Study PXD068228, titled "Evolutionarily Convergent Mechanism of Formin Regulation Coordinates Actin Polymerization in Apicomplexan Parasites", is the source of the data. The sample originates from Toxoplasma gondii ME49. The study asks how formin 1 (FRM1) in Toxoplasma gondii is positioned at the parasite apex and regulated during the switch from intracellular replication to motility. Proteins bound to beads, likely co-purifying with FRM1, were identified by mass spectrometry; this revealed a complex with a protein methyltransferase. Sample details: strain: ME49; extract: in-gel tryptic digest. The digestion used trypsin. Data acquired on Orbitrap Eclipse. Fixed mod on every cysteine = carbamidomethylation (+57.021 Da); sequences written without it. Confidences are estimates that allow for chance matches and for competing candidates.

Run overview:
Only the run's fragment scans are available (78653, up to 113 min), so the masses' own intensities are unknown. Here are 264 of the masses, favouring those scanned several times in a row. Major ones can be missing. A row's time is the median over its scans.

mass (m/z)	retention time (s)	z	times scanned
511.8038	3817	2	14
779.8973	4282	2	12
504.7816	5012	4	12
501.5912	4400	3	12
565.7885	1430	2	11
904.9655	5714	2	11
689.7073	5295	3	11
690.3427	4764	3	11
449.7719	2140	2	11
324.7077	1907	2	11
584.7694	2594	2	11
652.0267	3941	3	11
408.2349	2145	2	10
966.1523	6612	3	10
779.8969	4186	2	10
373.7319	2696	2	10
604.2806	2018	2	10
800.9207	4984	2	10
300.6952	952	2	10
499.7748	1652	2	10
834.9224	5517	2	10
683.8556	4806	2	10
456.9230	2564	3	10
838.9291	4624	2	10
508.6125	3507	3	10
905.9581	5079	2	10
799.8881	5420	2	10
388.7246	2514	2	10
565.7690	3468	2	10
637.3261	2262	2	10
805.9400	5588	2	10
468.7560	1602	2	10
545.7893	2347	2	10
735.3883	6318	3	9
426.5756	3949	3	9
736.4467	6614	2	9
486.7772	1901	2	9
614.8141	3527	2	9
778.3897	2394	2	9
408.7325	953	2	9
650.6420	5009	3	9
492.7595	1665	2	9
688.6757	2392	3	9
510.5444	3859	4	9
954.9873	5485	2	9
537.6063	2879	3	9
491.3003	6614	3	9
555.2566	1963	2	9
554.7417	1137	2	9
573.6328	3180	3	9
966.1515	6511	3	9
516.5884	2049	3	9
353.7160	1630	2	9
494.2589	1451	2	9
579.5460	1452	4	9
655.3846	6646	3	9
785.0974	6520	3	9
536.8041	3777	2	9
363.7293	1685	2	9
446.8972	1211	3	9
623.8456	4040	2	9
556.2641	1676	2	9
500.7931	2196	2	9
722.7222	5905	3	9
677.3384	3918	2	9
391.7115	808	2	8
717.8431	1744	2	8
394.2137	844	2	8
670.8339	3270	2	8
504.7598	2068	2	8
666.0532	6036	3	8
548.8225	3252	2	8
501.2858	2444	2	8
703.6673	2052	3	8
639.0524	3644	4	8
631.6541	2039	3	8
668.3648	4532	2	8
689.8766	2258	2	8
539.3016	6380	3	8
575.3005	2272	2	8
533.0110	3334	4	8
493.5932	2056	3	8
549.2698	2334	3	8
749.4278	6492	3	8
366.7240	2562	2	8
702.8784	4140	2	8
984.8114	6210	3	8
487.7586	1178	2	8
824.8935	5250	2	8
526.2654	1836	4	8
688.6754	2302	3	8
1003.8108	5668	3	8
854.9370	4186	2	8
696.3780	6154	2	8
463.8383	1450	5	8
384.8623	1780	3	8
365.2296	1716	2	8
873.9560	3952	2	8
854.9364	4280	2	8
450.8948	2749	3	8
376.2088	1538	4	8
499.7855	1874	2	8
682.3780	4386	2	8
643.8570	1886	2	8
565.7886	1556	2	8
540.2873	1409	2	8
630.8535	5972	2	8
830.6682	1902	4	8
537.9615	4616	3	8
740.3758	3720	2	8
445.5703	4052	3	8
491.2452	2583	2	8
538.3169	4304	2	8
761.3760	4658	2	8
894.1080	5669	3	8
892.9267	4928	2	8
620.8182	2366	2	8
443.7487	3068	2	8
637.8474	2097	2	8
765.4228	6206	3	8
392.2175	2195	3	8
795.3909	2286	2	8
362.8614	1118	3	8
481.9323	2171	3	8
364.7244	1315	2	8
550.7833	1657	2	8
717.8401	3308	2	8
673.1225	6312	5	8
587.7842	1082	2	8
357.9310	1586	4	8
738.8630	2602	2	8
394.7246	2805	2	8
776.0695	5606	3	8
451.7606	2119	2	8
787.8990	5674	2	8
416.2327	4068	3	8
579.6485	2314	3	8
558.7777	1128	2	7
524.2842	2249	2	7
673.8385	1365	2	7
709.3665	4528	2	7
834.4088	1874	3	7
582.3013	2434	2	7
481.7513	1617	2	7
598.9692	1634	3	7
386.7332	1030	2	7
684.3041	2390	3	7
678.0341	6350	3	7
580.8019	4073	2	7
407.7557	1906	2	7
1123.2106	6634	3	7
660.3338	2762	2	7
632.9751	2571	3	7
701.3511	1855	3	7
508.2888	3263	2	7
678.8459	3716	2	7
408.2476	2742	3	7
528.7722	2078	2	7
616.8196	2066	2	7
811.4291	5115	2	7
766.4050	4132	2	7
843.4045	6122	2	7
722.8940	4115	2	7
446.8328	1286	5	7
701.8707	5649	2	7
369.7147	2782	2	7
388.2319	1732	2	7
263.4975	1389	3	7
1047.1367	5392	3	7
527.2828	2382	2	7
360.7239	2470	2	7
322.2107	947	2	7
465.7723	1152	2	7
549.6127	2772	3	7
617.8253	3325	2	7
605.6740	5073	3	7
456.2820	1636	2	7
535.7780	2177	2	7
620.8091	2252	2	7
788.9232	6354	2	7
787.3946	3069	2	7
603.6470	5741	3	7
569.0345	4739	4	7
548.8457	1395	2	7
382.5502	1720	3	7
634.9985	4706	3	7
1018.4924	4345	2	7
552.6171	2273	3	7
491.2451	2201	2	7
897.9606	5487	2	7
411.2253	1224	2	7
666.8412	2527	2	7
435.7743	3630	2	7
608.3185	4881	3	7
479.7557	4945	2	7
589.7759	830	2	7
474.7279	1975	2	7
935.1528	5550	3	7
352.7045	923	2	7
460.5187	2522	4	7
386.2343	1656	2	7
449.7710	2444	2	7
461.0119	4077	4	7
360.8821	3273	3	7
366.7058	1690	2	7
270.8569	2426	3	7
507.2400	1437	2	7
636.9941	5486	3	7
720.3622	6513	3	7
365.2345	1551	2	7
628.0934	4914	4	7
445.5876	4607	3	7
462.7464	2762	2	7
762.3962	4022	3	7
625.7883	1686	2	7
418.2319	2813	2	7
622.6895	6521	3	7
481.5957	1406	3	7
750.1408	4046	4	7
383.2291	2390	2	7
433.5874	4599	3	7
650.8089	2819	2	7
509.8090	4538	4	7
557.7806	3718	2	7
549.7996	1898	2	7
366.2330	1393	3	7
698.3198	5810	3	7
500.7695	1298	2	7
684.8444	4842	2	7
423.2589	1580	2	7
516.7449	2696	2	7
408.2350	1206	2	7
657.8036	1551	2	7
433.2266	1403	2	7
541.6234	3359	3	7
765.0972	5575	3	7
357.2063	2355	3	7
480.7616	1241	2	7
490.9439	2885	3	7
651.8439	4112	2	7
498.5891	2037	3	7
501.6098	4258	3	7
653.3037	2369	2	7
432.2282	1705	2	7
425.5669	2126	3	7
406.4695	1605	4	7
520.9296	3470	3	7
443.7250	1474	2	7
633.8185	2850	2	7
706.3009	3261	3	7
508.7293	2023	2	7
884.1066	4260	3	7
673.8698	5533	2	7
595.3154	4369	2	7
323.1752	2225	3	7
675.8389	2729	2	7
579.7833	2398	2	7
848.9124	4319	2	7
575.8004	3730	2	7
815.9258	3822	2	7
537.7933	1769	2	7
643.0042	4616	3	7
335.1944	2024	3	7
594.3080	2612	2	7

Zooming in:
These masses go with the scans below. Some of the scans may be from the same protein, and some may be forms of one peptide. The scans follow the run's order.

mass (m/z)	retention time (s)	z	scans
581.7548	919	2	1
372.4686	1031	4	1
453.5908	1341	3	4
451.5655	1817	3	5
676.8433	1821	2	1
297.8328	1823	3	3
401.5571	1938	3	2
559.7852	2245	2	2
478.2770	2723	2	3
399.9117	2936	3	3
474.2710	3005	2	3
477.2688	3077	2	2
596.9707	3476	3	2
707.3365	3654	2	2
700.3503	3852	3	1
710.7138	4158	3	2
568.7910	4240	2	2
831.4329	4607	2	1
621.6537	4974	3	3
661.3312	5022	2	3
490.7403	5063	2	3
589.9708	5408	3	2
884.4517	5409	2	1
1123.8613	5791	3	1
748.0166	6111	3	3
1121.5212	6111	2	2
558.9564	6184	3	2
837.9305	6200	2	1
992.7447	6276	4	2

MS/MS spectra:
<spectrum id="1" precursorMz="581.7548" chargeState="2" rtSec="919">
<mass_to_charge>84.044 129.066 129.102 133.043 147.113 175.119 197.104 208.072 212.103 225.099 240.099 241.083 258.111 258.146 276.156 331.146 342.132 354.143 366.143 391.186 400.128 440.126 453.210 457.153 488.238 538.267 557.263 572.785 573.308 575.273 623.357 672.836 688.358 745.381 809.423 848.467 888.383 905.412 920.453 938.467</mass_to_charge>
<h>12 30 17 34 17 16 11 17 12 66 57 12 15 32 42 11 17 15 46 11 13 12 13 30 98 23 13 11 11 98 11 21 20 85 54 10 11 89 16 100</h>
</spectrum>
Peptide call: EQCGLSPDEK - 0.99
Protein: Transketolase (TGME49_318310, S8F9G6)
Peaks accounted for:
147.113 → y1 +K
276.156 → y2 +E
391.186 → y3 +D
488.238 → y4 +P
575.273 → y5 +S
688.358 → y6 +L
745.381 → y7 +G
905.412 → y8 +C
453.210 → y8^2
258.111 → b2 +EQ
129.102 → y1-H2O
258.146 → y2-H2O
557.263 → y5-H2O
888.383 → y8-NH3
240.099 → b2-H2O
241.083 → b2-NH3
400.128 → b3-H2O
457.153 → b4-H2O
331.146 → internal CGL
342.132 → internal PDE
84.044 → Imm-E-H2O
133.043 → Imm-C(cam)

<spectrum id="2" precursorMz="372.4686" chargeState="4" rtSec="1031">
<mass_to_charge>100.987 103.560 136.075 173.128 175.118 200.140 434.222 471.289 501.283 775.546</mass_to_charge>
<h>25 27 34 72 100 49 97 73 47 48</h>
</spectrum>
Peptide call: KRTDKPTLICVR - 0.65
Protein: Transketolase (TGME49_318310, S8F9G6), if the peptide is right
Peaks accounted for:
175.118 → y1 +R
434.222 → y3 +CV
501.283 → b4

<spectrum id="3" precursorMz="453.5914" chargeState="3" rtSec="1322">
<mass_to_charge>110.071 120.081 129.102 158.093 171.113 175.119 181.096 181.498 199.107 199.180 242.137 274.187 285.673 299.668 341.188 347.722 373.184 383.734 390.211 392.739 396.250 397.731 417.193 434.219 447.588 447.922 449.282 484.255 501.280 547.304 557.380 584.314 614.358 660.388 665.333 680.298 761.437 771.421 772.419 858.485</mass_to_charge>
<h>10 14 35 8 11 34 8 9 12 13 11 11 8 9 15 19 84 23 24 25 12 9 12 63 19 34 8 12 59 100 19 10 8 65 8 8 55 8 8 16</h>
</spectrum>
Peptide call: RTDKPTLICVR - 0.99
Protein: Transketolase (TGME49_318310, S8F9G6)
Peaks accounted for:
175.119 → y1 +R
274.187 → y2 +V
434.219 → y3 +C
547.304 → y4 +I
660.388 → y5 +L
761.437 → y6 +T
858.485 → y7 +P
373.184 → b3 +RTD
501.280 → b4 +K
299.668 → b5^2 +P
158.093 → y1-NH3
417.193 → y3-NH3
484.255 → b4-NH3
242.137 → b4-H2O^2
341.188 → b6-H2O^2
397.731 → b7-H2O^2
584.314 → b10-NH3^2
447.588 → prec-H2O^3
447.922 → prec-NH3^3
171.113 → internal PT-CO
181.096 → internal PT-H2O
199.107 → internal PT

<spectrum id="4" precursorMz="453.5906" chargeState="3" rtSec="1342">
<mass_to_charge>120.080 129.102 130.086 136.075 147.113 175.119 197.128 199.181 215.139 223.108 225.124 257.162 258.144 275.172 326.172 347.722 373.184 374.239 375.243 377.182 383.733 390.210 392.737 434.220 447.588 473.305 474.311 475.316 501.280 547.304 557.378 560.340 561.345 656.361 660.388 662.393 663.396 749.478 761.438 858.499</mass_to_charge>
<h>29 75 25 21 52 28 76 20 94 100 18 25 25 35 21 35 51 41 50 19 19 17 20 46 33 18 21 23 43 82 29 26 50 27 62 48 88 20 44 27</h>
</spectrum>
The same precursor as scan 3 and at about the same time. Recurring here: that scan's b3, b4, y1, y3, y4, y5 and y6.
Peptide call: RTDKPTLICVR - 0.99
Protein: Transketolase (TGME49_318310, S8F9G6)
Peaks accounted for:
175.119 → y1 +R
434.220 → y3 +CV
547.304 → y4 +I
660.388 → y5 +L
761.438 → y6 +T
373.184 → b3 +RTD
501.280 → b4 +K
257.162 → y2-NH3
447.588 → prec-H2O^3

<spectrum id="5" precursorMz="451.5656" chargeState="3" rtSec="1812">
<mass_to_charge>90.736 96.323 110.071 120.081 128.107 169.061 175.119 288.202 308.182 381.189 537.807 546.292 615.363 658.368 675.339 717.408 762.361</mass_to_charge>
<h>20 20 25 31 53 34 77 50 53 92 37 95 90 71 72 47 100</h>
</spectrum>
Peptide call: VHGSPLSEEELR - 0.99
Protein: Transketolase (TGME49_318310, S8F9G6)
Peaks accounted for:
175.119 → y1 +R
288.202 → y2 +L
546.292 → y4 +EE
675.339 → y5 +E
762.361 → y6 +S
381.189 → b4
110.071 → Imm-H

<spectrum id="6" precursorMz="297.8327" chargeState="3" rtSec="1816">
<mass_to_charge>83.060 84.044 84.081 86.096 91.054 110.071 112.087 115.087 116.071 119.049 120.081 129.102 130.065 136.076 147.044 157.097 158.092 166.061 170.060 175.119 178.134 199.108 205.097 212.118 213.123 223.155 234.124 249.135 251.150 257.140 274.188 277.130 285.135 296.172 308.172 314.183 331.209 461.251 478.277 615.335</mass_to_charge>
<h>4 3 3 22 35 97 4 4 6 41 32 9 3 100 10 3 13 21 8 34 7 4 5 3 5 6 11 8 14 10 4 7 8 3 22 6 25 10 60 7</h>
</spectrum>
Peptide call: YIHFGVR - 0.99
Protein: Transketolase (TGME49_318310, S8F9G6)
Peaks accounted for:
175.119 → y1 +R
274.188 → y2 +V
331.209 → y3 +G
478.277 → y4 +F
615.335 → y5 +H
308.172 → y5^2
158.092 → y1-NH3
314.183 → y3-NH3
461.251 → y4-NH3
129.102 → internal GV-CO
157.097 → internal GV
205.097 → internal FG
223.155 → internal IH-CO
251.150 → internal IH
257.140 → internal HF-CO
285.135 → internal HF
86.096 → Imm-L/I
110.071 → Imm-H
112.087 → Imm-R-NH3
120.081 → Imm-F
136.076 → Imm-Y

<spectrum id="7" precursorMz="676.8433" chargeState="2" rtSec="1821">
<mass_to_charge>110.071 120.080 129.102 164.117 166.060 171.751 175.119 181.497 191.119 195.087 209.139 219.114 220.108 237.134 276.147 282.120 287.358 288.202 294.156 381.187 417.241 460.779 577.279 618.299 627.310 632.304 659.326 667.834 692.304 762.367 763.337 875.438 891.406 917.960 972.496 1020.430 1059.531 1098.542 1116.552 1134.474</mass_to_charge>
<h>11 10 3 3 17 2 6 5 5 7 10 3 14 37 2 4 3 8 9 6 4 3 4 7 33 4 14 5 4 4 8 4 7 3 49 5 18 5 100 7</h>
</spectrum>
The same neutral mass as scan 5, at another charge and at about the same time. Shared peaks include scan 5's b4, y1, y2 and y6.
Peptide call: VHGSPLSEEELR - 0.99
Protein: Transketolase (TGME49_318310, S8F9G6)
Peaks accounted for:
175.119 → y1 +R
288.202 → y2 +L
417.241 → y3 +E
762.367 → y6 +SEE
875.438 → y7 +L
972.496 → y8 +P
1059.531 → y9 +S
1116.552 → y10 +G
627.310 → y11^2 +H
237.134 → b2 +VH
294.156 → b3 +G
381.187 → b4 +S
1098.542 → y10-H2O
618.299 → y11-H2O^2
276.147 → b3-H2O
209.139 → a2
667.834 → prec-H2O^2
195.087 → internal HG
282.120 → internal HGS
110.071 → Imm-H

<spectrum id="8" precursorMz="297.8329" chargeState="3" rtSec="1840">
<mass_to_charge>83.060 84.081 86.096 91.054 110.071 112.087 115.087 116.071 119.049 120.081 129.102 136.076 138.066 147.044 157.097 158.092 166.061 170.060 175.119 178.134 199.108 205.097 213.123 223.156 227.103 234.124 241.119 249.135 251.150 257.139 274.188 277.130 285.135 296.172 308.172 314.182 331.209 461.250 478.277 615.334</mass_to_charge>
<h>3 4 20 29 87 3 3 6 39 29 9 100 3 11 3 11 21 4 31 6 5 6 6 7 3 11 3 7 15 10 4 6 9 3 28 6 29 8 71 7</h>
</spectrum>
The same precursor as scan 6 and at about the same time. The peaks in common include scan 6's y1, y2, y3, y4, y5 and y5^2.
Peptide call: YIHFGVR - 0.99
Protein: Transketolase (TGME49_318310, S8F9G6)
Peaks accounted for:
175.119 → y1 +R
274.188 → y2 +V
331.209 → y3 +G
478.277 → y4 +F
615.334 → y5 +H
308.172 → y5^2
158.092 → y1-NH3
314.182 → y3-NH3
461.250 → y4-NH3
129.102 → internal GV-CO
157.097 → internal GV
205.097 → internal FG
223.156 → internal IH-CO
251.150 → internal IH
257.139 → internal HF-CO
285.135 → internal HF
86.096 → Imm-L/I
110.071 → Imm-H
112.087 → Imm-R-NH3
120.081 → Imm-F
136.076 → Imm-Y

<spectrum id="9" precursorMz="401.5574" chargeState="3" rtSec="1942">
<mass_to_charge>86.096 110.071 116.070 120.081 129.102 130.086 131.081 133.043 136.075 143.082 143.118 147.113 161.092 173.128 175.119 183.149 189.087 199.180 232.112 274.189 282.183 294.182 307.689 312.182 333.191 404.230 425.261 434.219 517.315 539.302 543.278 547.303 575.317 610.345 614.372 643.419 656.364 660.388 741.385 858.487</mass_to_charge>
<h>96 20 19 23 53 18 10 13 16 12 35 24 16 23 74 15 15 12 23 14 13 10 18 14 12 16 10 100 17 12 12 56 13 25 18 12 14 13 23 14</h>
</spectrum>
Relative to scan 4, this peptide measures about 156.10 Da lighter. Recurring here: scan 4's y1, y3, y4 and y5.
Peptide call: TDKPTLICVR - 0.99
Protein: Transketolase (TGME49_318310, S8F9G6)
Peaks accounted for:
175.119 → y1 +R
274.189 → y2 +V
434.219 → y3 +C
547.303 → y4 +I
660.388 → y5 +L
858.487 → y7 +PT
543.278 → b5
656.364 → b6 +L
189.087 → a2
86.096 → Imm-L/I
133.043 → Imm-C(cam)

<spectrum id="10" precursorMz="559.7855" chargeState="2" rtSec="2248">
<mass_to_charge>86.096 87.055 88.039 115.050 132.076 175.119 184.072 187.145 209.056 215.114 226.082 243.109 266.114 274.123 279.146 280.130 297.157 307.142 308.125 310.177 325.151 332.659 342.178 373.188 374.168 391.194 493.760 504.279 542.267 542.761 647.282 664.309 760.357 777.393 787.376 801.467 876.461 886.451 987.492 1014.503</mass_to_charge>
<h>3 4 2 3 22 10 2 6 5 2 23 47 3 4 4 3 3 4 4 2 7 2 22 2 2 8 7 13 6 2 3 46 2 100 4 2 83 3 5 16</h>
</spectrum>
Peptide call: NQVLCLSER - 0.99
Protein: Transketolase (TGME49_318310, S8F9G6)
Peaks accounted for:
175.119 → y1 +R
391.194 → y3 +SE
504.279 → y4 +L
664.309 → y5 +C
332.659 → y5^2
777.393 → y6 +L
876.461 → y7 +V
243.109 → b2 +NQ
342.178 → b3 +V
374.168 → y3-NH3
647.282 → y5-NH3
987.492 → y8-NH3
493.760 → y8-H2O^2
226.082 → b2-NH3
325.151 → b3-NH3
87.055 → a1
215.114 → a2
274.123 → internal LC
373.188 → internal VLC
86.096 → Imm-L/I

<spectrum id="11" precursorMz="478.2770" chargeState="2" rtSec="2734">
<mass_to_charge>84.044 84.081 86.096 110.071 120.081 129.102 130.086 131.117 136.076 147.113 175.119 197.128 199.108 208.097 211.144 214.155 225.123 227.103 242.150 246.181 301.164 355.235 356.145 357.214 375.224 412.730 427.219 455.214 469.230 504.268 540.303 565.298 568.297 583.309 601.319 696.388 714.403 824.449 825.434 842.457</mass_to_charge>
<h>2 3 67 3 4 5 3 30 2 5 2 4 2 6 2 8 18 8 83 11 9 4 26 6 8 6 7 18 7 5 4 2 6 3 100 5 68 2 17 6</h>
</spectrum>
Peptide call: LQIPEEVK - 0.99
Protein: Transketolase (TGME49_318310, S8F9G6)
Peaks accounted for:
147.113 → y1 +K
246.181 → y2 +V
375.224 → y3 +E
504.268 → y4 +E
601.319 → y5 +P
301.164 → y5^2
714.403 → y6 +I
842.457 → y7 +Q
242.150 → b2 +LQ
355.235 → b3 +I
129.102 → y1-H2O
130.086 → y1-NH3
357.214 → y3-H2O
583.309 → y5-H2O
696.388 → y6-H2O
824.449 → y7-H2O
825.434 → y7-NH3
412.730 → y7-H2O^2
225.123 → b2-NH3
214.155 → a2
199.108 → internal PE-CO
211.144 → internal IP
227.103 → internal PE
356.145 → internal PEE
455.214 → internal PEEV
469.230 → internal IPEE
84.044 → Imm-E-H2O
84.081 → Imm-K-NH3
86.096 → Imm-L/I

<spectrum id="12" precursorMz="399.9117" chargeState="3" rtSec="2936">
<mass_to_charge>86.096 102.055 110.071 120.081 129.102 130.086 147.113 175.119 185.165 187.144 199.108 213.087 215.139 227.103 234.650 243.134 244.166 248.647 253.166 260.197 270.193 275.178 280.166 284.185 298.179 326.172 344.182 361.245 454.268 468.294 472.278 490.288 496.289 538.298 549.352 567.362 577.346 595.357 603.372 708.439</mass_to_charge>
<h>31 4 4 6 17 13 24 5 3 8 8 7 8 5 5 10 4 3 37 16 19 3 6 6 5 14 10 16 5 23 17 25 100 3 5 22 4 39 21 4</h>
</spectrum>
Peptide call: LRPEVLETLK - 0.99
Protein: Transketolase (TGME49_318310, S8F9G6)
Peaks accounted for:
147.113 → y1 +K
260.197 → y2 +L
361.245 → y3 +T
490.288 → y4 +E
603.372 → y5 +L
270.193 → b2 +LR
496.289 → b4 +PE
248.647 → b4^2
595.357 → b5 +V
298.179 → b5^2
708.439 → b6 +L
129.102 → y1-H2O
130.086 → y1-NH3
472.278 → y4-H2O
253.166 → b2-NH3
175.119 → b3-H2O^2
577.346 → b5-H2O
468.294 → a4
567.362 → a5
187.144 → internal TL-CO
199.108 → internal PE-CO
215.139 → internal TL
227.103 → internal PE
243.134 → internal LE
326.172 → internal PEV
344.182 → internal LET
86.096 → Imm-L/I
102.055 → Imm-E

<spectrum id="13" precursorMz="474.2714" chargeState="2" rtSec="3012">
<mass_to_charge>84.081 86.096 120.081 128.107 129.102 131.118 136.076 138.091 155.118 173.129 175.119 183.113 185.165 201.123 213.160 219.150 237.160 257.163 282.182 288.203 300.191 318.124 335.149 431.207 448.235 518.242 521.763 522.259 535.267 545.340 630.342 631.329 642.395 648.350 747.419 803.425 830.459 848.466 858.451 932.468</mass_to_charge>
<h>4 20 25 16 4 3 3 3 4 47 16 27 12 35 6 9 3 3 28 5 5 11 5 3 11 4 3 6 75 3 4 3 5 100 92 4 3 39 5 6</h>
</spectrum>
Peptide call: VTVLSLCR - 0.99
Protein: Transketolase (TGME49_318310, S8F9G6)
Peaks accounted for:
175.119 → y1 +R
335.149 → y2 +C
448.235 → y3 +L
535.267 → y4 +S
648.350 → y5 +L
747.419 → y6 +V
848.466 → y7 +T
201.123 → b2 +VT
300.191 → b3 +V
318.124 → y2-NH3
431.207 → y3-NH3
518.242 → y4-NH3
630.342 → y5-H2O
631.329 → y5-NH3
830.459 → y7-H2O
183.113 → b2-H2O
282.182 → b3-H2O
173.129 → a2
185.165 → internal VL-CO
213.160 → internal VL
86.096 → Imm-L/I

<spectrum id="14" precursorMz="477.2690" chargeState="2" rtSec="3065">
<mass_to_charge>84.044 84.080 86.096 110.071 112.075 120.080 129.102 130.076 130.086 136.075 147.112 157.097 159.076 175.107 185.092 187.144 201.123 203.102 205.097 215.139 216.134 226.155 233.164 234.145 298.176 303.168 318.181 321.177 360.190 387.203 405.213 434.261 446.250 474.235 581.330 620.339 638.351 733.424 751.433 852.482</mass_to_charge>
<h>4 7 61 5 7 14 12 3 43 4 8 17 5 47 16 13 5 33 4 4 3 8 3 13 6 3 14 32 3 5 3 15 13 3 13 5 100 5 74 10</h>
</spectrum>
Peptide call: TTIGFLSSK - 0.99
Protein: Transketolase (TGME49_318310, S8F9G6)
Peaks accounted for:
147.112 → y1 +K
234.145 → y2 +S
321.177 → y3 +S
434.261 → y4 +L
581.330 → y5 +F
638.351 → y6 +G
751.433 → y7 +I
852.482 → y8 +T
203.102 → b2 +TT
129.102 → y1-H2O
130.086 → y1-NH3
216.134 → y2-H2O
303.168 → y3-H2O
620.339 → y6-H2O
733.424 → y7-H2O
185.092 → b2-H2O
298.176 → b3-H2O
175.107 → a2
187.144 → internal TI-CO
201.123 → internal LS
205.097 → internal GF
215.139 → internal TI
318.181 → internal IGF
405.213 → internal GFLS
84.080 → Imm-K-NH3
86.096 → Imm-L/I
120.080 → Imm-F

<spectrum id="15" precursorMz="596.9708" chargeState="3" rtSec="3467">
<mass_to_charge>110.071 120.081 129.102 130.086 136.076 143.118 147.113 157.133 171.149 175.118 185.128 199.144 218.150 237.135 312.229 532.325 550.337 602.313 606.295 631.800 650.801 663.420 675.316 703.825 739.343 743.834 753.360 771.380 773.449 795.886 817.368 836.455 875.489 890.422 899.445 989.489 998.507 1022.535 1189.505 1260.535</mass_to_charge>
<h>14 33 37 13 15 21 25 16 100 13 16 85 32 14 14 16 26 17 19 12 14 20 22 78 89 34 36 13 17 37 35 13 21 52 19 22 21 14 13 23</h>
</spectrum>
Peptide call: VVIAGSGSEVHFCVEAK - 0.99
Protein: Transketolase (TGME49_318310, S8F9G6)
Peaks accounted for:
147.113 → y1 +K
218.150 → y2 +A
606.295 → y5 +CVE
753.360 → y6 +F
890.422 → y7 +H
989.489 → y8 +V
631.800 → y11^2 +GSE
675.316 → y12^2 +S
703.825 → y13^2 +G
739.343 → y14^2 +A
795.886 → y15^2 +I
199.144 → b2 +VV
312.229 → b3 +I
129.102 → y1-H2O
130.086 → y1-NH3
171.149 → a2
157.133 → internal IA-CO
185.128 → internal IA
237.135 → internal VH
110.071 → Imm-H
120.081 → Imm-F

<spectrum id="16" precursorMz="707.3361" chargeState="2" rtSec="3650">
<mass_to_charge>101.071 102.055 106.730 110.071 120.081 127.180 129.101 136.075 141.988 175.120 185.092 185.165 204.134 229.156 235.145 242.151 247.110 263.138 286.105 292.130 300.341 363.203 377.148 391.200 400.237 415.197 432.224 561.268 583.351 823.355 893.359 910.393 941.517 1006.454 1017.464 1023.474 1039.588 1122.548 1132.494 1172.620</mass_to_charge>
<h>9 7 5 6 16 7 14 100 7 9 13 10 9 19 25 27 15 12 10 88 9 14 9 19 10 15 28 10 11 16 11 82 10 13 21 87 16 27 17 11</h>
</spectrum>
Peptide call: GAYVLSDFENNGK - 0.99
Protein: Transketolase (TGME49_318310, S8F9G6)
Peaks accounted for:
204.134 → y2 +GK
432.224 → y4 +NN
561.268 → y5 +E
823.355 → y7 +DF
910.393 → y8 +S
1023.474 → y9 +L
1122.548 → y10 +V
292.130 → b3 +GAY
391.200 → b4 +V
129.101 → y1-H2O
415.197 → y4-NH3
893.359 → y8-NH3
1006.454 → y9-NH3
101.071 → a2
363.203 → a4
235.145 → internal YV-CO
263.138 → internal YV
102.055 → Imm-E
120.081 → Imm-F
136.075 → Imm-Y

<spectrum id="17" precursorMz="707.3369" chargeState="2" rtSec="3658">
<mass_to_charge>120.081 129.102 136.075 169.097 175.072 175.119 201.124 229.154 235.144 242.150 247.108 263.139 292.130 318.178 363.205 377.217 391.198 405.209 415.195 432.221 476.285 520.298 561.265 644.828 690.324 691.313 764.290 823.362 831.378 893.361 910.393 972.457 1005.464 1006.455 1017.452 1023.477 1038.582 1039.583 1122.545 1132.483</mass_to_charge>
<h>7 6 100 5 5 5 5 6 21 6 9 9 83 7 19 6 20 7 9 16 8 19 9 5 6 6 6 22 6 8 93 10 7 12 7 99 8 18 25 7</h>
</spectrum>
The same precursor as scan 16 and at about the same time. Shared peaks include scan 16's b3, b4, y4, y5, y7, y8, y9 and y10.
Peptide call: GAYVLSDFENNGK - 0.99
Protein: Transketolase (TGME49_318310, S8F9G6)
Peaks accounted for:
318.178 → y3 +NGK
432.221 → y4 +N
561.265 → y5 +E
823.362 → y7 +DF
910.393 → y8 +S
1023.477 → y9 +L
1122.545 → y10 +V
292.130 → b3 +GAY
391.198 → b4 +V
129.102 → y1-H2O
415.195 → y4-NH3
690.324 → y6-H2O
691.313 → y6-NH3
893.361 → y8-NH3
1005.464 → y9-H2O
1006.455 → y9-NH3
363.205 → a4
201.124 → internal LS
235.144 → internal YV-CO
263.139 → internal YV
120.081 → Imm-F
136.075 → Imm-Y

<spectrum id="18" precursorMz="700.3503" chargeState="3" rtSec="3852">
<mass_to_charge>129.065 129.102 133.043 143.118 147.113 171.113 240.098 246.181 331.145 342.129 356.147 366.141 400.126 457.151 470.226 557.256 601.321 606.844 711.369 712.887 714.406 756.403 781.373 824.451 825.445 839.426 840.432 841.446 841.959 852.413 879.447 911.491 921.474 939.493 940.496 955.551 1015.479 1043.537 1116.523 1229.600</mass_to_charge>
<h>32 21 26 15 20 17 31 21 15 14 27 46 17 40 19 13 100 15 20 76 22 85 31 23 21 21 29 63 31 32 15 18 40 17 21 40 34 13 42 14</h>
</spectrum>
Against scan 11, the neutral mass is about 1143.49 Da heavier. The peaks in common include scan 11's y1, y2, y5 and y6.
Peptide call: EQCGLSPDEKLQIPEEVK - 0.99
Protein: Transketolase (TGME49_318310, S8F9G6)
Peaks accounted for:
147.113 → y1 +K
246.181 → y2 +V
601.321 → y5 +PEE
714.406 → y6 +I
955.551 → y8 +LQ
606.844 → y10^2 +EK
712.887 → y12^2 +PD
756.403 → y13^2 +S
841.446 → y15^2 +GL
921.474 → y16^2 +C
129.102 → y1-H2O
824.451 → y7-H2O
825.445 → y7-NH3
240.098 → b2-H2O
400.126 → b3-H2O
457.151 → b4-H2O
143.118 → internal GL-CO
171.113 → internal GL
331.145 → internal CGL
342.129 → internal PDE
356.147 → internal PEE
470.226 → internal PDEK
711.369 → internal PDEKLQ
133.043 → Imm-C(cam)

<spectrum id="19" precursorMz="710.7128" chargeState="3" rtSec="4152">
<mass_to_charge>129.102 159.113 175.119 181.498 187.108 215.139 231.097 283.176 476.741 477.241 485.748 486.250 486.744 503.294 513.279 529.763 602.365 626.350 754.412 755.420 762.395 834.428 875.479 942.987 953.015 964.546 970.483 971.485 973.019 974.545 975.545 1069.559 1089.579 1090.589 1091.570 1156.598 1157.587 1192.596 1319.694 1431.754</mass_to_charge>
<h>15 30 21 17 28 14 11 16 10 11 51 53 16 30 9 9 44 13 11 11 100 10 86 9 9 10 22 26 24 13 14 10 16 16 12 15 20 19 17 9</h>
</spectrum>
Peptide call: VSPGKTELGATDVLCVNTIR - 0.90
Protein: Transketolase (TGME49_318310, S8F9G6)
Peaks accounted for:
175.119 → y1 +R
503.294 → y4 +NTI
602.365 → y5 +V
762.395 → y6 +C
875.479 → y7 +L
974.545 → y8 +V
1089.579 → y9 +D
1431.754 → y13
187.108 → b2 +VS
1156.598 → b12
159.113 → a2
215.139 → internal TI
231.097 → internal TE
283.176 → internal PGK
626.350 → internal PGKTEL
975.545 → y8 iso1
1090.589 → y9 iso1

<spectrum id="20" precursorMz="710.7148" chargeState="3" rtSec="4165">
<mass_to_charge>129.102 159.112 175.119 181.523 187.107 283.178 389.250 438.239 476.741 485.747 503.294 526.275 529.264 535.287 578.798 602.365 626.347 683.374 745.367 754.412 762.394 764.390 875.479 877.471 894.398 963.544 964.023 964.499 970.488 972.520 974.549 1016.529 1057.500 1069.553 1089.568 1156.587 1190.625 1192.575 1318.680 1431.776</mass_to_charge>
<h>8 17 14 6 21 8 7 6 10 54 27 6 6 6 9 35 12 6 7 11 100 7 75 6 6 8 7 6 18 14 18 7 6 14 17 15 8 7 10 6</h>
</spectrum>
Same precursor as scan 19 and at about the same time. The peaks in common include scan 19's y1, y4, y5, y6, y7, y8, y9 and y13.
Peptide call: VSPGKTELGATDVLCVNTIR - 0.99
Protein: Transketolase (TGME49_318310, S8F9G6)
Peaks accounted for:
175.119 → y1 +R
389.250 → y3 +TI
503.294 → y4 +N
602.365 → y5 +V
762.394 → y6 +C
875.479 → y7 +L
438.239 → y7^2
974.549 → y8 +V
1089.568 → y9 +D
1190.625 → y10 +T
1318.680 → y12 +GA
1431.776 → y13 +L
972.520 → y18^2
187.107 → b2 +VS
1156.587 → b12
578.798 → b12^2
745.367 → y6-NH3
159.112 → a2
283.178 → internal PGK
626.347 → internal PGKTEL

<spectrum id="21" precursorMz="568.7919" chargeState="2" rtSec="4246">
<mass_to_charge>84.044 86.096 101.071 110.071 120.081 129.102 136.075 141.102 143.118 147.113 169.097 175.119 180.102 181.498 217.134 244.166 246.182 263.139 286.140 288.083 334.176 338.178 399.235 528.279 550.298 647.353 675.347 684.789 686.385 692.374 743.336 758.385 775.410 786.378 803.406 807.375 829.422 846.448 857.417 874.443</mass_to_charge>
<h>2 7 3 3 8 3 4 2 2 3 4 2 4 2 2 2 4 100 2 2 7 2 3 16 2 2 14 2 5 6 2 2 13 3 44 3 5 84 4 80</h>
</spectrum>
Peptide call: RIEEFQAPF - 0.99
Protein: Transketolase (TGME49_318310, S8F9G6)
Peaks accounted for:
263.139 → y2 +PF
334.176 → y3 +A
399.235 → b3 +RIE
528.279 → b4 +E
675.347 → b5 +F
338.178 → b5^2
803.406 → b6 +Q
874.443 → b7 +A
786.378 → b6-NH3
857.417 → b7-NH3
647.353 → a5
775.410 → a6
846.448 → a7
141.102 → internal AP-CO
169.097 → internal AP
84.044 → Imm-E-H2O
86.096 → Imm-L/I
101.071 → Imm-Q
120.081 → Imm-F

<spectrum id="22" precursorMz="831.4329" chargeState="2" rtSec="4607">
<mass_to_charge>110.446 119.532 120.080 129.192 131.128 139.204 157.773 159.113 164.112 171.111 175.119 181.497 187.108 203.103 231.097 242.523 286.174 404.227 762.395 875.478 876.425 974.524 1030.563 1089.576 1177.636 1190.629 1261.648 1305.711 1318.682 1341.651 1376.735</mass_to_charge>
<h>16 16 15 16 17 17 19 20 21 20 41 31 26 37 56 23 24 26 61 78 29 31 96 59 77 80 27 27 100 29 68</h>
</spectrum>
Relative to scan 19, the neutral mass is about 468.27 Da lighter. Recurring here: that scan's y1, y6, y7 and y9.
Peptide call: TELGATDVLCVNTIR - 0.99
Protein: Transketolase (TGME49_318310, S8F9G6)
Peaks accounted for:
175.119 → y1 +R
762.395 → y6
875.478 → y7 +L
1089.576 → y9 +DV
1190.629 → y10 +T
1261.648 → y11 +A
1318.682 → y12 +G
231.097 → b2 +TE
203.103 → a2
171.111 → internal LG
Further peaks fit a co-eluting peptide: SVVAQFNASQLITQR (2+, m/z 831.45): b2 187.108, y3 404.227, y9 1030.563, y10 1177.636, y12 1376.735

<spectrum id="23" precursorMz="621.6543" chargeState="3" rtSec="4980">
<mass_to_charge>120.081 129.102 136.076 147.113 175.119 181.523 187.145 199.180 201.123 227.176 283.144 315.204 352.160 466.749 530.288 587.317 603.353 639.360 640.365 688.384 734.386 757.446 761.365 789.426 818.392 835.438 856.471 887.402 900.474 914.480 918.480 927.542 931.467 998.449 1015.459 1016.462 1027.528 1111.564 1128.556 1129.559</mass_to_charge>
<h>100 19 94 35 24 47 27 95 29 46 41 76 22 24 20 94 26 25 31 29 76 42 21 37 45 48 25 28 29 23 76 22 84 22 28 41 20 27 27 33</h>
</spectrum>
Peptide call: YFDVHVGLPTFGGSAPAK - 0.99
Protein: Transketolase (TGME49_318310, S8F9G6)
Peaks accounted for:
147.113 → y1 +K
315.204 → y3 +PA
530.288 → y6 +GSA
587.317 → y7 +G
734.386 → y8 +F
835.438 → y9 +T
466.749 → y10^2 +P
761.365 → b6
818.392 → b7 +G
931.467 → b8 +L
1129.559 → b10 +PT
129.102 → y1-H2O
201.123 → y2-NH3
914.480 → y10-H2O
1111.564 → b10-H2O
283.144 → a2
352.160 → internal DVH
120.081 → Imm-F
136.076 → Imm-Y

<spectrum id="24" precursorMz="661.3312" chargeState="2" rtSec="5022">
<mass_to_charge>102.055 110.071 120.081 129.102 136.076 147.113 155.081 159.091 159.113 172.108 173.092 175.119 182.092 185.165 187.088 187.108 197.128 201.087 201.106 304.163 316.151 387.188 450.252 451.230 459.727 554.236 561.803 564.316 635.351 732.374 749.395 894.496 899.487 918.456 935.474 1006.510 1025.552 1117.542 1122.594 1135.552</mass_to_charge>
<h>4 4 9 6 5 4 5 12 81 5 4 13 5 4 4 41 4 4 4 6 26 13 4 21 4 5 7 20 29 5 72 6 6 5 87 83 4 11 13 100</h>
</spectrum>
Peptide call: SVEAWNALFER - 0.99
Protein: Transketolase (TGME49_318310, S8F9G6)
Peaks accounted for:
175.119 → y1 +R
304.163 → y2 +E
451.230 → y3 +F
564.316 → y4 +L
635.351 → y5 +A
749.395 → y6 +N
935.474 → y7 +W
1006.510 → y8 +A
1135.552 → y9 +E
187.108 → b2 +SV
316.151 → b3 +E
387.188 → b4 +A
732.374 → y6-NH3
459.727 → y7-NH3^2
1117.542 → y9-H2O
159.113 → a2
173.092 → internal EA-CO
201.087 → internal EA
102.055 → Imm-E
120.081 → Imm-F
159.091 → Imm-W

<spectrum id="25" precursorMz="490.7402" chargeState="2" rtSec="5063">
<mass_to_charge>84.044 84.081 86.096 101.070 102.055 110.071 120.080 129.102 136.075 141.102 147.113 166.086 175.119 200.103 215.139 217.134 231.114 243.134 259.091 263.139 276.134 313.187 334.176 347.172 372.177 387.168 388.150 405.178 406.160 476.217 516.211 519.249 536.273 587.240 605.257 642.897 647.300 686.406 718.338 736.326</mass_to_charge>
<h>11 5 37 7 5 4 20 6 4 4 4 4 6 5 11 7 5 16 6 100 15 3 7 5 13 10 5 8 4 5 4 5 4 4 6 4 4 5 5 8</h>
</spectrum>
Compared with scan 21, the neutral mass is about 156.10 Da lighter. The peaks in common include that scan's y2 and y3. Shifted by that mass: that scan's b3 to 243.134 (b2 here), b4 to 372.177 (b3 here), b5 to 519.249 (b4 here), b6 to 647.300 (b5 here), b7 to 718.338 (b6 here).
Peptide call: IEEFQAPF - 0.99
Protein: Transketolase (TGME49_318310, S8F9G6)
Peaks accounted for:
166.086 → y1 +F
263.139 → y2 +P
334.176 → y3 +A
243.134 → b2 +IE
372.177 → b3 +E
519.249 → b4 +F
647.300 → b5 +Q
718.338 → b6 +A
215.139 → a2
200.103 → internal QA
259.091 → internal EE
276.134 → internal FQ
347.172 → internal FQA
387.168 → internal EFQ-H2O
388.150 → internal EEF-H2O
405.178 → internal EFQ
406.160 → internal EEF
476.217 → internal EFQA
84.044 → Imm-E-H2O
86.096 → Imm-L/I
101.070 → Imm-Q
102.055 → Imm-E
120.080 → Imm-F

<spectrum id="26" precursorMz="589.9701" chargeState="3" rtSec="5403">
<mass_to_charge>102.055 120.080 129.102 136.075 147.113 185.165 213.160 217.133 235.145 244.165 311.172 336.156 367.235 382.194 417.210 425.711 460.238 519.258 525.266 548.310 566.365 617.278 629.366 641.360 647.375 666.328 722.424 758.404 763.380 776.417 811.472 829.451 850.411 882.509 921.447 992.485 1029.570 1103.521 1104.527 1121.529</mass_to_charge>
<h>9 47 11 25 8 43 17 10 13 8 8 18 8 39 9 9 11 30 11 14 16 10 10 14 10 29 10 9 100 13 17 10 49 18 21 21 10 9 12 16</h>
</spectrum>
Peptide call: VLTAYVEAASPFGWEK - 0.99
Protein: Transketolase (TGME49_318310, S8F9G6)
Peaks accounted for:
147.113 → y1 +K
519.258 → y4 +GWE
666.328 → y5 +F
763.380 → y6 +P
382.194 → y6^2
850.411 → y7 +S
425.711 → y7^2
921.447 → y8 +A
992.485 → y9 +A
1121.529 → y10 +E
213.160 → b2 +VL
548.310 → b5 +TAY
647.375 → b6 +V
776.417 → b7 +E
129.102 → y1-H2O
1103.521 → y10-H2O
367.235 → b4-H2O
629.366 → b6-H2O
758.404 → b7-H2O
829.451 → b8-H2O
185.165 → a2
336.156 → internal TAY
102.055 → Imm-E
120.080 → Imm-F
136.075 → Imm-Y
1104.527 → y10-H2O iso1

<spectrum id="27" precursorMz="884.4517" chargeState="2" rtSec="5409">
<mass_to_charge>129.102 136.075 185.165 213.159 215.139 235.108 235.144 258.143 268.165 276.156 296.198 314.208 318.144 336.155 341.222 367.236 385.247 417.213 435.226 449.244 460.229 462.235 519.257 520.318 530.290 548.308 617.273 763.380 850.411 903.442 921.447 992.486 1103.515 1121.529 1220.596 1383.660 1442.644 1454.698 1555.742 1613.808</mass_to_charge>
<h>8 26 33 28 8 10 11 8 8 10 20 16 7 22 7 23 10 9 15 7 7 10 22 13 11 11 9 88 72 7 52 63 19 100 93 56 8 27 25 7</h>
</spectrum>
The same neutral mass as scan 26, in a different charge state and at about the same time. Shared peaks include that scan's b2, b5, y4, y6, y7, y8, y9 and y10.
Peptide call: VLTAYVEAASPFGWEK - 0.99
Protein: Transketolase (TGME49_318310, S8F9G6)
Peaks accounted for:
276.156 → y2 +EK
462.235 → y3 +W
519.257 → y4 +G
763.380 → y6 +PF
850.411 → y7 +S
921.447 → y8 +A
992.486 → y9 +A
1121.529 → y10 +E
1220.596 → y11 +V
1383.660 → y12 +Y
1454.698 → y13 +A
1555.742 → y14 +T
213.159 → b2 +VL
314.208 → b3 +T
385.247 → b4 +A
548.308 → b5 +Y
129.102 → y1-H2O
258.143 → y2-H2O
903.442 → y8-H2O
1103.515 → y10-H2O
296.198 → b3-H2O
367.236 → b4-H2O
185.165 → a2
215.139 → internal LT
235.108 → internal AY
318.144 → internal TAY-H2O
336.155 → internal TAY
435.226 → internal TAYV
449.244 → internal LTAY
617.273 → internal PFGWE
136.075 → Imm-Y

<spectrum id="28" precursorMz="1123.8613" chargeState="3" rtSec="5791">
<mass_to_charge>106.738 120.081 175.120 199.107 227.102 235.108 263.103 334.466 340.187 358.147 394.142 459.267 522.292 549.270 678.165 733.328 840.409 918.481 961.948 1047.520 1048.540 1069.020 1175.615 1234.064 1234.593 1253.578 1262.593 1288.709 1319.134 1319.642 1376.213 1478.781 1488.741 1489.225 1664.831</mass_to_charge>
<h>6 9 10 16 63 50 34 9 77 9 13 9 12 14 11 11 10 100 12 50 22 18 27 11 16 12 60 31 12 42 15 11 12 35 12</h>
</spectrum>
Peptide call: DFMPELIGGSADLTGSNCTDLKEPSFQVANR - 0.90
Protein: Transketolase (TGME49_318310, S8F9G6)
Peaks accounted for:
175.120 → y1 +R
459.267 → y4 +VAN
918.481 → y8
1047.520 → y9 +E
1175.615 → y10 +K
1288.709 → y11 +L
1664.831 → y14 +CTD
961.948 → y17^2 +GSN
1069.020 → y19^2 +LT
1234.064 → y23^2
1262.593 → y24^2 +G
1319.134 → y25^2 +I
1488.741 → y28^2 +PEL
263.103 → b2 +DF
394.142 → b3 +M
733.328 → b6 +PEL
1253.578 → y24-H2O^2
235.108 → a2
199.107 → internal PE-CO
227.102 → internal PE
340.187 → internal PEL
120.081 → Imm-F

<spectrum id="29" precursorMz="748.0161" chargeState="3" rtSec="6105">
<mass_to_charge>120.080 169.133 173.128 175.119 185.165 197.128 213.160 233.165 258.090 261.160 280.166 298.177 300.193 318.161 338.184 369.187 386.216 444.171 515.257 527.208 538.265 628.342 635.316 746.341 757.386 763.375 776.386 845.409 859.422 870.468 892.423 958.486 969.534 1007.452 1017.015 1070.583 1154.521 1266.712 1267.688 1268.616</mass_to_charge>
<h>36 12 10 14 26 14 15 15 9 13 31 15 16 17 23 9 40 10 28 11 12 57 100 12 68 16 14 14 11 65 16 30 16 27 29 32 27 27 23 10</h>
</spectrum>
Peptide call: LVSMPCWTLFDEQPAEYR - 0.99
Protein: Transketolase (TGME49_318310, S8F9G6)
Peaks accounted for:
175.119 → y1 +R
338.184 → y2 +Y
538.265 → y4 +AE
635.316 → y5 +P
318.161 → y5^2
763.375 → y6 +Q
892.423 → y7 +E
1007.452 → y8 +D
1154.521 → y9 +F
213.160 → b2 +LV
300.193 → b3 +S
746.341 → y6-NH3
185.165 → a2
444.171 → internal PCW
120.080 → Imm-F

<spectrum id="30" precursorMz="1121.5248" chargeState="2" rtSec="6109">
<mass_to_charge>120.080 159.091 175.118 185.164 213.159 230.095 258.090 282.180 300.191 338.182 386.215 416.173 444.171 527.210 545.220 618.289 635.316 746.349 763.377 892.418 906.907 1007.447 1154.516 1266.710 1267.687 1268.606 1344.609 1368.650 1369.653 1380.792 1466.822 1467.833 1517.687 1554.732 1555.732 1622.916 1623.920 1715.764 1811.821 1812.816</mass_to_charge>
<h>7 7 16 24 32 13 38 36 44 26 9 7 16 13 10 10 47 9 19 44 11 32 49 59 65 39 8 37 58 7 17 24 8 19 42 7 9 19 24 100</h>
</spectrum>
Same neutral mass as scan 29, at another charge and at about the same time. The peaks in common include scan 29's b3, y1, y2, y5, y6, y7, y8 and y9.
Peptide call: LVSMPCWTLFDEQPAEYR - 0.99
Protein: Transketolase (TGME49_318310, S8F9G6)
Peaks accounted for:
175.118 → y1 +R
338.182 → y2 +Y
635.316 → y5 +PAE
763.377 → y6 +Q
892.418 → y7 +E
1007.447 → y8 +D
1154.516 → y9 +F
1368.650 → y11 +TL
1554.732 → y12 +W
1811.821 → y14 +PC
213.159 → b2 +LV
300.191 → b3 +S
618.289 → y5-NH3
746.349 → y6-NH3
282.180 → b3-H2O
185.164 → a2
230.095 → internal PC-CO
258.090 → internal PC
444.171 → internal PCW
545.220 → internal PCWT
120.080 → Imm-F
159.091 → Imm-W
1369.653 → y11 iso1

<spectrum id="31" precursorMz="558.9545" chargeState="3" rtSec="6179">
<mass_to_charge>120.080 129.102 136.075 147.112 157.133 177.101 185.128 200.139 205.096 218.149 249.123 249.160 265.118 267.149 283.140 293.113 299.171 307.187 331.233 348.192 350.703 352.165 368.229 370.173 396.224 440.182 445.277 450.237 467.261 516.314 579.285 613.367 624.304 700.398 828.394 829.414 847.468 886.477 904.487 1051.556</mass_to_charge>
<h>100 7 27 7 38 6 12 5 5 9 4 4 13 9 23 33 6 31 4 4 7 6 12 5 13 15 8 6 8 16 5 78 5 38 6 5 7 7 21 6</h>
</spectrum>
Peptide call: ALYEFFGFSPANIAK - 0.99
Protein: Transketolase (TGME49_318310, S8F9G6)
Peaks accounted for:
147.112 → y1 +K
218.149 → y2 +A
331.233 → y3 +I
445.277 → y4 +N
516.314 → y5 +A
613.367 → y6 +P
307.187 → y6^2
700.398 → y7 +S
350.703 → y7^2
847.468 → y8 +F
904.487 → y9 +G
1051.556 → y10 +F
185.128 → b2 +AL
348.192 → b3 +Y
624.304 → b5 +EF
828.394 → b7 +FG
129.102 → y1-H2O
200.139 → y2-H2O
886.477 → y9-H2O
157.133 → a2
177.101 → internal FG-CO
205.096 → internal FG
265.118 → internal YE-CO
283.140 → internal PAN
293.113 → internal YE
299.171 → internal ANI
352.165 → internal FFG
370.173 → internal SPAN
396.224 → internal PANI
440.182 → internal YEF
467.261 → internal PANIA
120.080 → Imm-F
136.075 → Imm-Y

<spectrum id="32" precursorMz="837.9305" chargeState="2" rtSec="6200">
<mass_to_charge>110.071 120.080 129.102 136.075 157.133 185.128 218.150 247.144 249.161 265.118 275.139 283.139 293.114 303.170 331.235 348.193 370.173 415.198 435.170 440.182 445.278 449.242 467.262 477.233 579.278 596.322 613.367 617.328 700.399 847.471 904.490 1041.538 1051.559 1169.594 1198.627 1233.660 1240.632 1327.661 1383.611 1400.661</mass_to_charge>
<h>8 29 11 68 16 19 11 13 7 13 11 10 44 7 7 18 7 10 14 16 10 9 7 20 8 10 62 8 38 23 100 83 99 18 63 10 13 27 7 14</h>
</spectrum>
Same neutral mass as scan 31, in a different charge state and at about the same time. The peaks in common include that scan's y2, y3, y4, y6, y7, y8, y9 and y10.
Peptide call: ALYEFFGFSPANIAK - 0.99
Protein: Transketolase (TGME49_318310, S8F9G6)
Peaks accounted for:
218.150 → y2 +AK
331.235 → y3 +I
445.278 → y4 +N
613.367 → y6 +PA
700.399 → y7 +S
847.471 → y8 +F
904.490 → y9 +G
1051.559 → y10 +F
1198.627 → y11 +F
1327.661 → y12 +E
185.128 → b2 +AL
348.193 → b3 +Y
477.233 → b4 +E
129.102 → y1-H2O
157.133 → a2
449.242 → a4
265.118 → internal YE-CO
283.139 → internal PAN
293.114 → internal YE
370.173 → internal SPAN
440.182 → internal YEF
467.262 → internal PANIA
120.080 → Imm-F
136.075 → Imm-Y

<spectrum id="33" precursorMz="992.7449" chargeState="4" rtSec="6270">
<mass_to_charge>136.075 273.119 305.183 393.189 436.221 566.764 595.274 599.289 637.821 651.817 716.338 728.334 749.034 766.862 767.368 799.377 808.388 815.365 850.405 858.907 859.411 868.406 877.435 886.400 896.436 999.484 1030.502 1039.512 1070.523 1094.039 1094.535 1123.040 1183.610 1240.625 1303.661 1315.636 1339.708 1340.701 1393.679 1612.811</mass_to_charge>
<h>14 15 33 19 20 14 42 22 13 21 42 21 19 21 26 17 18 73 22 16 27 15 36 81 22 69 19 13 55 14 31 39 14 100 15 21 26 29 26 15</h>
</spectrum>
Peptide call: TPGHPEAHYAAGIETTTGPLGQGISNAVGLALASEYMSAK - 0.90
Protein: Transketolase (TGME49_318310, S8F9G6)
Peaks accounted for:
305.183 → y3 +SAK
436.221 → y4 +M
599.289 → y5 +Y
728.334 → y6 +E
815.365 → y7 +S
886.400 → y8 +A
999.484 → y9 +L
1070.523 → y10 +A
1183.610 → y11 +L
1240.625 → y12 +G
1339.708 → y13 +V
393.189 → b4
566.764 → b11^2
595.274 → b12^2 +G
651.817 → b13^2 +I
716.338 → b14^2 +E
766.862 → b15^2 +T
1094.039 → b22^2
808.388 → b16-H2O^2
858.907 → b17-H2O^2
273.119 → internal SNA
136.075 → Imm-Y
767.368 → b15^2 iso1
859.411 → b17-H2O^2 iso1
1094.535 → b22^2 iso1
1340.701 → y13 iso1

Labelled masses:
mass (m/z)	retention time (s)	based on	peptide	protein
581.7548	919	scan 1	EQCGLSPDEK	Transketolase (S8F9G6)
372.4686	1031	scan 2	KRTDKPTLICVR (uncertain)	Transketolase (S8F9G6), if the peptide is right
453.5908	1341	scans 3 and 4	RTDKPTLICVR	Transketolase (S8F9G6)
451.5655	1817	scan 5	VHGSPLSEEELR	Transketolase (S8F9G6)
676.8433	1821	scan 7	VHGSPLSEEELR	Transketolase (S8F9G6)
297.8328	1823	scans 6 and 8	YIHFGVR	Transketolase (S8F9G6)
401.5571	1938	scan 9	TDKPTLICVR	Transketolase (S8F9G6)
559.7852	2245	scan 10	NQVLCLSER	Transketolase (S8F9G6)
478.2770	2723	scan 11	LQIPEEVK	Transketolase (S8F9G6)
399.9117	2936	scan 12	LRPEVLETLK	Transketolase (S8F9G6)
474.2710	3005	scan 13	VTVLSLCR	Transketolase (S8F9G6)
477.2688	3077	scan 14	TTIGFLSSK	Transketolase (S8F9G6)
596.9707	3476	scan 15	VVIAGSGSEVHFCVEAK	Transketolase (S8F9G6)
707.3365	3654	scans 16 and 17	GAYVLSDFENNGK	Transketolase (S8F9G6)
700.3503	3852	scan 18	EQCGLSPDEKLQIPEEVK	Transketolase (S8F9G6)
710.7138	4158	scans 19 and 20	VSPGKTELGATDVLCVNTIR	Transketolase (S8F9G6)
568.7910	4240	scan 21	RIEEFQAPF	Transketolase (S8F9G6)
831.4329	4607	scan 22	TELGATDVLCVNTIR	Transketolase (S8F9G6)
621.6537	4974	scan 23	YFDVHVGLPTFGGSAPAK	Transketolase (S8F9G6)
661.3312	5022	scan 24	SVEAWNALFER	Transketolase (S8F9G6)
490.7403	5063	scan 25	IEEFQAPF	Transketolase (S8F9G6)
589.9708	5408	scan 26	VLTAYVEAASPFGWEK	Transketolase (S8F9G6)
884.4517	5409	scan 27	VLTAYVEAASPFGWEK	Transketolase (S8F9G6)
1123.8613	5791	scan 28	DFMPELIGGSADLTGSNCTDLKEPSFQVANR	Transketolase (S8F9G6)
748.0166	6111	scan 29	LVSMPCWTLFDEQPAEYR	Transketolase (S8F9G6)
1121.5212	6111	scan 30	LVSMPCWTLFDEQPAEYR	Transketolase (S8F9G6)
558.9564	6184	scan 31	ALYEFFGFSPANIAK	Transketolase (S8F9G6)
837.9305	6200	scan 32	ALYEFFGFSPANIAK	Transketolase (S8F9G6)
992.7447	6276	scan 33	TPGHPEAHYAAGIETTTGPLGQGISNAVGLALASEYMSAK	Transketolase (S8F9G6)

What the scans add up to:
- Scans 1, 3, 4, 5, 6, 7, 8, 9, 10, 11, 12, 13, 14, 15, 16, 17, 18, 19, 20, 21, 22, 23, 24, 25, 26, 27, 28, 29, 30, 31, 32 and 33: 24 peptides of Transketolase (TGME49_318310, S8F9G6). These scans cover residues 24-43, 128-167, 266-285, 291-302, 306-323, 336-346, 366-375, 401-431, 435-441, 545-552, 569-581, 584-600, 611-637 and 642-699 of its 699 residues. Scan 2 may belong here too.